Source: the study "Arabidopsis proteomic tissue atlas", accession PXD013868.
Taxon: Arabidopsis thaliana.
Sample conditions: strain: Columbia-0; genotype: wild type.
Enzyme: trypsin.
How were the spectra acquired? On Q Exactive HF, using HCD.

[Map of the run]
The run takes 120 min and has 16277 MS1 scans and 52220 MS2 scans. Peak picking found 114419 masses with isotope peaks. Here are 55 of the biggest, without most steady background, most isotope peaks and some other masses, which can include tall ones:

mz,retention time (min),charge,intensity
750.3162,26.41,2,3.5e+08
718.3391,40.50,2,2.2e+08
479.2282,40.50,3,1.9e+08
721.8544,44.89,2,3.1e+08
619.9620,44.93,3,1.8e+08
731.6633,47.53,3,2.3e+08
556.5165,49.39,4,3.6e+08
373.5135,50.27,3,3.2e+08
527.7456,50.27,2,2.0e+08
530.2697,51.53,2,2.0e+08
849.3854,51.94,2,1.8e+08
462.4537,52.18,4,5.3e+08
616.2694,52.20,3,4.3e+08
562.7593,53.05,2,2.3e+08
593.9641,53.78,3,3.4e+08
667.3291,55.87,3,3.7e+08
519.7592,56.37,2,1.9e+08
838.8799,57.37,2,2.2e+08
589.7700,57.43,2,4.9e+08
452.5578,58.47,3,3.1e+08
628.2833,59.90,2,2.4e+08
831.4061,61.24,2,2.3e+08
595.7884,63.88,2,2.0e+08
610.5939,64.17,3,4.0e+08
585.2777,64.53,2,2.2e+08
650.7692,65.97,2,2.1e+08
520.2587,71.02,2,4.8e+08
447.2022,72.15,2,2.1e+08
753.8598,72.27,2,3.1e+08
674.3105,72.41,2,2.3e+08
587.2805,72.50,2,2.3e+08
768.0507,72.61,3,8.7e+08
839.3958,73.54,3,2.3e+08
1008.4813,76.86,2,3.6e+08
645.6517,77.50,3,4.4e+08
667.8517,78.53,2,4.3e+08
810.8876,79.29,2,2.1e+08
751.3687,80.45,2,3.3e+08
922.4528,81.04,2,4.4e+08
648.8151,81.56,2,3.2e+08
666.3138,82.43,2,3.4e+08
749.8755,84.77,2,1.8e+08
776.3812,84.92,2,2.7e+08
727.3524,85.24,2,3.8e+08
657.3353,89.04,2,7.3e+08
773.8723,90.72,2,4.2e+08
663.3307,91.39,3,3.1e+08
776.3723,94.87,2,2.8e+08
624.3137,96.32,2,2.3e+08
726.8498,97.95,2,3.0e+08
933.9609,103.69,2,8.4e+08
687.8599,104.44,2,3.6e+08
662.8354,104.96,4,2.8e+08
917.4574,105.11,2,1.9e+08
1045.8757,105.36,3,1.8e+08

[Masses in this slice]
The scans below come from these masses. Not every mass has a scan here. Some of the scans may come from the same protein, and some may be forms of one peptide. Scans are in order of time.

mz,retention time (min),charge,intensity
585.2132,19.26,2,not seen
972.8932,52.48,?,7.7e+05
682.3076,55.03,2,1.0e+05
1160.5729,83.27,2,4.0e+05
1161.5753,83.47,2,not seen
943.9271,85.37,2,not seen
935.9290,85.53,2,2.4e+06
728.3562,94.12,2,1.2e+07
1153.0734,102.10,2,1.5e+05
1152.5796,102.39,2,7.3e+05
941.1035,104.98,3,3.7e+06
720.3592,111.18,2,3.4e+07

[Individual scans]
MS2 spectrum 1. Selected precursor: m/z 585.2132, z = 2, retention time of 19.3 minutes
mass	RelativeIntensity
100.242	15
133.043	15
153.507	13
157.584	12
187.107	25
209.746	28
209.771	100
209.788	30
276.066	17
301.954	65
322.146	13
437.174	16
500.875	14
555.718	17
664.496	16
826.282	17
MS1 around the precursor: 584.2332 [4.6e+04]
First choice: C(+57.02)DEGAAEDM(+15.99)R
Estimated confidence: 60%
Other contenders: something unlisted 40%
Fragment ions: 133.043 (a1); 276.066 (b2); 437.174 (y3)

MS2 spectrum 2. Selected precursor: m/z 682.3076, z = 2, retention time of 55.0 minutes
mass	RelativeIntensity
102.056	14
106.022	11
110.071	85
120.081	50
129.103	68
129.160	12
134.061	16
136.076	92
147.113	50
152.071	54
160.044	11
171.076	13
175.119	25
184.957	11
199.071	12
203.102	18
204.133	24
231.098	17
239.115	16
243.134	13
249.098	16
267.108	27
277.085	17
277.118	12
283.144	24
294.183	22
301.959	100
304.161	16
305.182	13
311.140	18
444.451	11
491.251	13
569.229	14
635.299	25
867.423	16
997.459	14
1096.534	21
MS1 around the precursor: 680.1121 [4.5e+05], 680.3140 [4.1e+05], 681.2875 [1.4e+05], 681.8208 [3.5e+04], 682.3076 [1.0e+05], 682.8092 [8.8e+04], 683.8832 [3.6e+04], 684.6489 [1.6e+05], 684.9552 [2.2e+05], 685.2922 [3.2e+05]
First choice: unidentified

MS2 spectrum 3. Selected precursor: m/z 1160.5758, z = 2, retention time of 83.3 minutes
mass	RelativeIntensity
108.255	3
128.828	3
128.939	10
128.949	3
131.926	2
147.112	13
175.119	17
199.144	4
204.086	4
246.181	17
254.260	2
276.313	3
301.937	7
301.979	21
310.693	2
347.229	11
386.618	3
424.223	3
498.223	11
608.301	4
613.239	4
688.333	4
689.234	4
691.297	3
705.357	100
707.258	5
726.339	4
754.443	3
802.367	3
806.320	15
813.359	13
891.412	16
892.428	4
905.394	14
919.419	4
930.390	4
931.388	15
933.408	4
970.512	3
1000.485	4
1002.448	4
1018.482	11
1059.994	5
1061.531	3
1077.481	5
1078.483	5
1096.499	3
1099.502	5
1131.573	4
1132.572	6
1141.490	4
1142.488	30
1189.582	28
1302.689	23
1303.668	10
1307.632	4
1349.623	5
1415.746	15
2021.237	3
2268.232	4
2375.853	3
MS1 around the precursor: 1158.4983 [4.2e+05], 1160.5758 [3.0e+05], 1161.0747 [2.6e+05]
First choice: VVEDM(+15.99)TDVILGLQGEPPSNYK
Estimated confidence: 99%
Fragment ions: 147.112 (y1); 199.144 (b2); 424.223 (y3); 608.301 (y5); 688.333 (y6-NH3); 691.297 (b6); 705.357 (y6); 806.320 (b7); 891.412 (y8); 905.394 (b8); 1000.485 (b9-H2O); 1002.448 (y9-NH3); 1018.482 (b9); 1131.573 (b10); 1132.572 (y10); 1189.582 (y11); 1302.689 (y12); 1415.746 (y13)

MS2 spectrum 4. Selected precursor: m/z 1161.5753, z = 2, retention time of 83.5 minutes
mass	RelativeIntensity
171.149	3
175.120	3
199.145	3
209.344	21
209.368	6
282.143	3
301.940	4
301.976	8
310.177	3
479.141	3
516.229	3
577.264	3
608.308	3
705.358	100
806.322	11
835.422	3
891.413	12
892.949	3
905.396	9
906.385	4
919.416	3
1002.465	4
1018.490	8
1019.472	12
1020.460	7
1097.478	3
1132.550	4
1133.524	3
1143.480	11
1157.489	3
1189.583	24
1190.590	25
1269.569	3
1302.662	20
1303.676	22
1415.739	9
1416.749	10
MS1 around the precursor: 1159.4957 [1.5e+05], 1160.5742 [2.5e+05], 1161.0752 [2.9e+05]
First choice: VVEDM(+15.99)TDVILGLQGEPPSNYK as its M+2 isotope
Estimated confidence: 99%
Fragment ions: 171.149 (a2); 199.145 (b2); 282.143 (int(PPS)); 310.177 (y2); 479.141 (int(DM(+15.99)TD)); 608.308 (y5); 705.358 (y6); 806.322 (b7); 891.413 (y8); 905.396 (b8); 1002.465 (y9-NH3); 1018.490 (b9); 1019.472 (y9); 1132.550 (y10); 1189.583 (y11); 1190.590 (y11 M+1); 1302.662 (y12); 1303.676 (y12 M+1); 1415.739 (y13); 1416.749 (y13 M+1)

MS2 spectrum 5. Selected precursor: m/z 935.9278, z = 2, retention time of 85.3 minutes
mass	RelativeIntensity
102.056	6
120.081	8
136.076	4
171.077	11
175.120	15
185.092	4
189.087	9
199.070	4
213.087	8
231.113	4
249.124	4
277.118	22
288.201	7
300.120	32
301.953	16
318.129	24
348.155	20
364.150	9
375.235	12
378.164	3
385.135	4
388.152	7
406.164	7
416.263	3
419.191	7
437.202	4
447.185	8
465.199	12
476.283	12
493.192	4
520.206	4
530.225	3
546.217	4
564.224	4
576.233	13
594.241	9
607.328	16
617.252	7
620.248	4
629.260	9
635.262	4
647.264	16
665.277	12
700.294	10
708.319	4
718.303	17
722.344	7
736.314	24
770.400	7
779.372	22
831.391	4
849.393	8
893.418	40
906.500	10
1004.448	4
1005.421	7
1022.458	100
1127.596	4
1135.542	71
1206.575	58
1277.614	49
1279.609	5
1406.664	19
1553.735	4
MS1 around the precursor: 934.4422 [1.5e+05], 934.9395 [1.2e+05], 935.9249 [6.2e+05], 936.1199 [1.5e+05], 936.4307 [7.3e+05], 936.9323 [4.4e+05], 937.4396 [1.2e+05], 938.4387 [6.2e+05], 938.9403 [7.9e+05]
First choice: TSEFEAAIENGDMTSLR
Estimated confidence: 99%
Fragment ions: 102.056 (imm(E)); 120.081 (imm(F)); 171.077 (b2-H2O); 175.120 (y1); 189.087 (b2); 249.124 (int(EF-CO)); 277.118 (int(EF)); 288.201 (y2); 300.120 (b3-H2O); 318.129 (b3); 348.155 (int(FEA)); 364.150 (int(SEF)); 375.235 (y3); 388.152 (int(EFE-H2O)); 406.164 (int(EFE)); 419.191 (int(FEAA)); 437.202 (a4); 447.185 (b4-H2O); 465.199 (b4); 476.283 (y4); 493.192 (int(SEFE)); 576.233 (b5-H2O); 594.241 (b5); 607.328 (y5); 647.264 (b6-H2O); 665.277 (b6); 708.319 (a7); 718.303 (b7-H2O); 722.344 (y6); 736.314 (b7); 779.372 (y7); 831.391 (b8-H2O); 849.393 (b8); 893.418 (y8); 1004.448 (y9-H2O); 1005.421 (y9-NH3); 1022.458 (y9); 1135.542 (y10); 1206.575 (y11); 1277.614 (y12); 1406.664 (y13); 1553.735 (y14)

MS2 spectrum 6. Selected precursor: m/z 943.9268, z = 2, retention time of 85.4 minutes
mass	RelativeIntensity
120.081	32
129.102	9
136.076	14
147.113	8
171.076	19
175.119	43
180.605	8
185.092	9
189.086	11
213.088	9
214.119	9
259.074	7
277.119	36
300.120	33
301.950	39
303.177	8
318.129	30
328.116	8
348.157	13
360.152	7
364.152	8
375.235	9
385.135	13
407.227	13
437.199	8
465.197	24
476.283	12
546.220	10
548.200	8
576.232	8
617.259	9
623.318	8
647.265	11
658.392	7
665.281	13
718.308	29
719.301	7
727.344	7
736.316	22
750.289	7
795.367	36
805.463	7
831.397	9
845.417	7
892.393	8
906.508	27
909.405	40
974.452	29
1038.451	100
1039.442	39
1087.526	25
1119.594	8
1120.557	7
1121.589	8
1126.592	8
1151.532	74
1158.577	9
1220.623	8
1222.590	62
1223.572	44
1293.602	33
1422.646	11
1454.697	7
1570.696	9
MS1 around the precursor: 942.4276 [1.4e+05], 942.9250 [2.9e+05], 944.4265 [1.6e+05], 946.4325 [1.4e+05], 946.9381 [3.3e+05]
Against scan 5, the neutral mass is about 16.00 Da heavier. The peaks in common include that scan's b2, b3, b4, b6, b7, y1, y3 and y4. Shifted by that mass: that scan's y5 to 623.318, y7 to 795.367, y8 to 909.405, y9 to 1038.451, y10 to 1151.532.
First choice: TSEFEAAIENGDM(+15.99)TSLR
Estimated confidence: 99%
Fragment ions: 120.081 (imm(F)); 171.076 (b2-H2O); 175.119 (y1); 189.086 (b2); 277.119 (int(EF)); 300.120 (b3-H2O); 318.129 (b3); 348.157 (int(FEA)); 364.152 (int(SEF)); 375.235 (y3); 437.199 (a4); 465.197 (b4); 476.283 (y4); 576.232 (b5-H2O); 623.318 (y5); 647.265 (b6-H2O); 665.281 (b6); 718.308 (b7-H2O); 736.316 (b7); 795.367 (y7); 831.397 (b8-H2O); 892.393 (y8-NH3); 909.405 (y8); 974.452 (y9-CH4SO); 1038.451 (y9); 1151.532 (y10); 1158.577 (y11-CH4SO); 1222.590 (y11); 1293.602 (y12); 1422.646 (y13)

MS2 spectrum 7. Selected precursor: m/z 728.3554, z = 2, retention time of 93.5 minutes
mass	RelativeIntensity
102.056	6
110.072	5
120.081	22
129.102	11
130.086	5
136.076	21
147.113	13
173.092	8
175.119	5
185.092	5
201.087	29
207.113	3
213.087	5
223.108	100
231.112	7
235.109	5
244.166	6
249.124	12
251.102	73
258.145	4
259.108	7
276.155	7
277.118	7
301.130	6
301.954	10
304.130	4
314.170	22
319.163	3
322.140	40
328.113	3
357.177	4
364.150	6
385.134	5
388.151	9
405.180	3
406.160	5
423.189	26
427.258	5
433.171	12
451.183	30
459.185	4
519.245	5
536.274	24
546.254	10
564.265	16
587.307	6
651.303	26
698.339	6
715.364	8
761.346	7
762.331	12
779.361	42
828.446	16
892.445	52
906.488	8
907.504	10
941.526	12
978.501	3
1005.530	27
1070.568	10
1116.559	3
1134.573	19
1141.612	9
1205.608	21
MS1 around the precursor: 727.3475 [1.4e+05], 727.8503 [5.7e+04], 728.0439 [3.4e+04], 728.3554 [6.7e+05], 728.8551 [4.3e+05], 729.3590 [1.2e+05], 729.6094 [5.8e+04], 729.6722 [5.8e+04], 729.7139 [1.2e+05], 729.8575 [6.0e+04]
First choice: SYAELLQDLM(+15.99)EK
Estimated confidence: 99%
Fragment ions: 102.056 (imm(E)); 129.102 (y1-H2O); 130.086 (y1-NH3); 136.076 (imm(Y)); 147.113 (y1); 173.092 (int(AE-CO)); 201.087 (int(AE)); 207.113 (int(YA-CO)); 223.108 (a2); 235.109 (int(YA)); 251.102 (b2); 258.145 (y2-H2O); 276.155 (y2); 304.130 (b3-H2O); 314.170 (int(AEL)); 322.140 (b3); 357.177 (int(LQD)); 364.150 (int(YAE)); 405.180 (y3-H2O); 406.160 (y3-NH3); 423.189 (y3); 427.258 (int(AELL)); 433.171 (b4-H2O); 451.183 (b4); 519.245 (y4-NH3); 536.274 (y4); 546.254 (b5-H2O); 564.265 (b5); 587.307 (y5-CH4SO); 651.303 (y5); 715.364 (y6-CH4SO); 761.346 (y6-H2O); 762.331 (y6-NH3); 779.361 (y6); 828.446 (y7-CH4SO); 892.445 (y7); 941.526 (y8-CH4SO); 1005.530 (y8); 1070.568 (y9-CH4SO); 1116.559 (y9-H2O); 1134.573 (y9); 1141.612 (y10-CH4SO); 1205.608 (y10)

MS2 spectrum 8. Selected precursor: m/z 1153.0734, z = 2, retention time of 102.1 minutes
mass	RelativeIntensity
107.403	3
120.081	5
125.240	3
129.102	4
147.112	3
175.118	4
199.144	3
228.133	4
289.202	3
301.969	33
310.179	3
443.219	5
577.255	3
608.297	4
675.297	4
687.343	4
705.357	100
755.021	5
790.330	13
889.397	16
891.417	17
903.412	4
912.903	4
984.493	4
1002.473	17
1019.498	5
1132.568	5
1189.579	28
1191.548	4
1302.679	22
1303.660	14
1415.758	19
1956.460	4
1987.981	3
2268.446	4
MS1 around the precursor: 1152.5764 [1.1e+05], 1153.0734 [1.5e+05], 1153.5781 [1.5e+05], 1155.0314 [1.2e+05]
First choice: VVEDMTDVILGLQGEPPSNYK as its M+1 isotope
Estimated confidence: 99%
Fragment ions: 129.102 (y1-H2O); 147.112 (y1); 199.144 (b2); 310.179 (y2); 443.219 (b4); 608.297 (y5); 675.297 (b6); 687.343 (y6-H2O); 705.357 (y6); 790.330 (b7); 889.397 (b8); 891.417 (y8); 1002.473 (b9); 1019.498 (y9); 1132.568 (y10); 1189.579 (y11); 1302.679 (y12); 1415.758 (y13)

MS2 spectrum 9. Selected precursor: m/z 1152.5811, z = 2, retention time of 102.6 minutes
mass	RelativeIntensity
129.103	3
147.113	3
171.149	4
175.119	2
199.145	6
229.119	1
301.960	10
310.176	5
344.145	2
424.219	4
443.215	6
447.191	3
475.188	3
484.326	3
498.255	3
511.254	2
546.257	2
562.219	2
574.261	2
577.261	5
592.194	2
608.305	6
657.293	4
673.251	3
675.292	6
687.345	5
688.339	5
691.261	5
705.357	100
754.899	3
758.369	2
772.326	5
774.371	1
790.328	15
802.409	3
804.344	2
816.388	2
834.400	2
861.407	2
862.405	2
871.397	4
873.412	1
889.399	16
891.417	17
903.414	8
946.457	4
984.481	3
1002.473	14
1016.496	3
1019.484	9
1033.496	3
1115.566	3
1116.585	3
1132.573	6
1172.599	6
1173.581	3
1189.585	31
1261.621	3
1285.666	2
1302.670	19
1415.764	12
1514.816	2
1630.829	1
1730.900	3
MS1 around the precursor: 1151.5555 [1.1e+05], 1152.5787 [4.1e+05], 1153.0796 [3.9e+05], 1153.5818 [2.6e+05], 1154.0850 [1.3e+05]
Relative to scan 3, this peptide measures about 15.99 Da lighter. The peaks in common include scan 3's y3, y5, y6, y8, y10, y11, y12 and y13. Shifted by that mass: that scan's b6 to 675.292, b7 to 790.328, b8 to 889.399, b9 to 1002.473, b10 to 1115.566.
First choice: VVEDMTDVILGLQGEPPSNYK
Estimated confidence: 99%
Fragment ions: 129.103 (y1-H2O); 147.113 (y1); 171.149 (a2); 199.145 (b2); 229.119 (int(VE)); 310.176 (y2); 344.145 (int(VED)); 424.219 (y3); 443.215 (b4); 447.191 (int(MTDV)); 475.188 (int(VEDM)); 511.254 (y4); 546.257 (a5); 574.261 (b5); 608.305 (y5); 657.293 (b6-H2O); 675.292 (b6); 687.345 (y6-H2O); 688.339 (y6-NH3); 705.357 (y6); 772.326 (b7-H2O); 790.328 (b7); 816.388 (y7-H2O); 834.400 (y7); 861.407 (a8); 862.405 (a8 M+1); 871.397 (b8-H2O); 873.412 (y8-H2O); 889.399 (b8); 891.417 (y8); 984.481 (b9-H2O); 1002.473 (b9); 1019.484 (y9); 1115.566 (b10); 1132.573 (y10); 1172.599 (b11); 1189.585 (y11); 1285.666 (b12); 1302.670 (y12); 1415.764 (y13); 1514.816 (y14); 1730.900 (y16)

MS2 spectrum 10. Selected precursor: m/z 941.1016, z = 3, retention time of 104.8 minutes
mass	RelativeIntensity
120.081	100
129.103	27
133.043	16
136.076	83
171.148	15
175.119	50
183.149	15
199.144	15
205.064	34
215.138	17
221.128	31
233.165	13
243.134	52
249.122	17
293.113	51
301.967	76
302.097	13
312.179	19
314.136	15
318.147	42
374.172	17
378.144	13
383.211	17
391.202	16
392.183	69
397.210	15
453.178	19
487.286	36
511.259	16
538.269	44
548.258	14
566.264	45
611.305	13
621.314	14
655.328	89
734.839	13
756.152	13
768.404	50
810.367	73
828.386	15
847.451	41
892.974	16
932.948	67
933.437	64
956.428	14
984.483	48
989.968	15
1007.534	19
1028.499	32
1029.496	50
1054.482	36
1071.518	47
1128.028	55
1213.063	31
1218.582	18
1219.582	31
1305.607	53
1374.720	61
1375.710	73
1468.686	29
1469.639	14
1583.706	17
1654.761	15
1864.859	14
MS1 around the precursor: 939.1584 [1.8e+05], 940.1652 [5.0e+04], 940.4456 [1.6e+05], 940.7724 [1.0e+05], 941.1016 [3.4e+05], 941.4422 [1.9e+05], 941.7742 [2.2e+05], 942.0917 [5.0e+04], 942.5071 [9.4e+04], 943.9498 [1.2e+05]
First choice: FTM(+15.99)GLFENPLADYSFSSELGSQAHR as its M+1 isotope
Estimated confidence: 99%
Fragment ions: 120.081 (imm(F)); 136.076 (imm(Y)); 175.119 (y1); 205.064 (int(M(+15.99)G)); 215.138 (int(EL-CO)); 221.128 (a2); 243.134 (int(EL)); 249.122 (b2); 312.179 (y2); 318.147 (int(M(+15.99)GL)); 378.144 (b3-H2O); 383.211 (y3); 397.210 (int(PLAD)); 453.178 (b4); 538.269 (a5); 548.258 (b5-H2O); 566.264 (b5); 655.328 (y6); 734.839 (y13²⁺); 768.404 (y7); 932.948 (y17²⁺); 956.428 (b8); 984.483 (y9); 989.968 (y18²⁺); 1054.482 (y19²⁺); 1071.518 (y10); 1128.028 (y20²⁺); 1213.063 (y22²⁺); 1218.582 (y11); 1219.582 (b11-H2O); 1305.607 (y12); 1468.686 (y13); 1583.706 (y14); 1654.761 (y15); 1864.859 (y17)

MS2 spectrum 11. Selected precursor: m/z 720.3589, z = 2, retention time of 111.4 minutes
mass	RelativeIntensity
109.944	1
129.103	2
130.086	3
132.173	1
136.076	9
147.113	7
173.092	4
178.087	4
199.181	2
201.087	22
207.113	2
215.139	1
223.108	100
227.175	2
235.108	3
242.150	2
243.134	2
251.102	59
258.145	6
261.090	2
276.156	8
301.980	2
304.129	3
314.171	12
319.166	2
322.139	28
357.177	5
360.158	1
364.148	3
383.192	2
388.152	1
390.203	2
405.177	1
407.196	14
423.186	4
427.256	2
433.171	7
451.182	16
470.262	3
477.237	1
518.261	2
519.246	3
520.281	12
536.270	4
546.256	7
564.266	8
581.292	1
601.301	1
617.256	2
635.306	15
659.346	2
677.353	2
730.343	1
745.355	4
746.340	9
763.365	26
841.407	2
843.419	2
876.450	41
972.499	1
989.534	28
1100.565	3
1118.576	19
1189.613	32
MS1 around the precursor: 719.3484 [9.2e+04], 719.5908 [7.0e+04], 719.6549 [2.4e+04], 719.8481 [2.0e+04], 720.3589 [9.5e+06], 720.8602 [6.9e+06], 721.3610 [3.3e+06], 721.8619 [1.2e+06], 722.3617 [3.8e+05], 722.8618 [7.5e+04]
Compared with scan 7, the neutral mass is about 15.99 Da lighter. The peaks in common include that scan's b2, b3, b4, b5, y1 and y2. Moved by the same mass: that scan's y3 to 407.196, y4 to 520.281, y5 to 635.306, y6 to 763.365, y7 to 876.450.
First choice: SYAELLQDLMEK
Estimated confidence: 99%
Fragment ions: 129.103 (y1-H2O); 130.086 (y1-NH3); 136.076 (imm(Y)); 147.113 (y1); 173.092 (int(AE-CO)); 199.181 (int(LL-CO)); 201.087 (int(AE)); 207.113 (int(YA-CO)); 215.139 (int(EL-CO)); 223.108 (a2); 227.175 (int(LL)); 235.108 (int(YA)); 242.150 (int(LQ)); 243.134 (int(EL)); 251.102 (b2); 258.145 (y2-H2O); 261.090 (int(ME)); 276.156 (y2); 304.129 (b3-H2O); 314.171 (int(AEL)); 322.139 (b3); 357.177 (int(LQD)); 360.158 (int(DLM)); 364.148 (int(YAE)); 407.196 (y3); 423.186 (a4); 427.256 (int(AELL)); 433.171 (b4-H2O); 451.182 (b4); 470.262 (int(LLQD)); 477.237 (int(YAEL)); 520.281 (y4); 536.270 (a5); 546.256 (b5-H2O); 564.266 (b5); 635.306 (y5); 659.346 (b6-H2O); 677.353 (b6); 745.355 (y6-H2O); 746.340 (y6-NH3); 763.365 (y6); 876.450 (y7); 972.499 (y8-NH3); 989.534 (y8); 1100.565 (y9-H2O); 1118.576 (y9); 1189.613 (y10)

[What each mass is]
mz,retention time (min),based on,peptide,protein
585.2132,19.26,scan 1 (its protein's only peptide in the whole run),C(+57.02)DEGAAEDM(+15.99)R (uncertain),"XTH27, if the peptide is right (rests on one peptide)"
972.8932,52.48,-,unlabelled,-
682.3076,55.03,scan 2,unlabelled,-
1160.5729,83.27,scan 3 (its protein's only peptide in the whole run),VVEDM(+15.99)TDVILGLQGEPPSNYK,BGLC3 (rests on one peptide)
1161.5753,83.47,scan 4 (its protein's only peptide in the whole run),VVEDM(+15.99)TDVILGLQGEPPSNYK as its M+2 isotope,BGLC3 (rests on one peptide)
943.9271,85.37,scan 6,TSEFEAAIENGDM(+15.99)TSLR,SEC31B
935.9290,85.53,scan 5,TSEFEAAIENGDMTSLR,SEC31B
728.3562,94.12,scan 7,SYAELLQDLM(+15.99)EK,SEC31B
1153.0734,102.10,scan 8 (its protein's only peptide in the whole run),VVEDMTDVILGLQGEPPSNYK as its M+1 isotope,BGLC3 (rests on one peptide)
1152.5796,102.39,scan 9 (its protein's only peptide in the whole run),VVEDMTDVILGLQGEPPSNYK,BGLC3 (rests on one peptide)
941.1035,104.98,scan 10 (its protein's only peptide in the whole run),FTM(+15.99)GLFENPLADYSFSSELGSQAHR as its M+1 isotope,BGLC3 (rests on one peptide)
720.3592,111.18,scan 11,SYAELLQDLMEK,SEC31B

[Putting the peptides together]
- Scans 3, 4, 8, 9 and 10: 2 peptides of Glycosyl hydrolase family protein (BGLC3, A0A1P8B9U3). These scans cover residues 211-231 and 396-420 of its 682 residues.
- Scans 5, 6, 7 and 11: 2 peptides of Protein transport protein SEC31 homolog B (SEC31B, Q8L611). These scans cover residues 408-424 and 709-720 of its 1104 residues.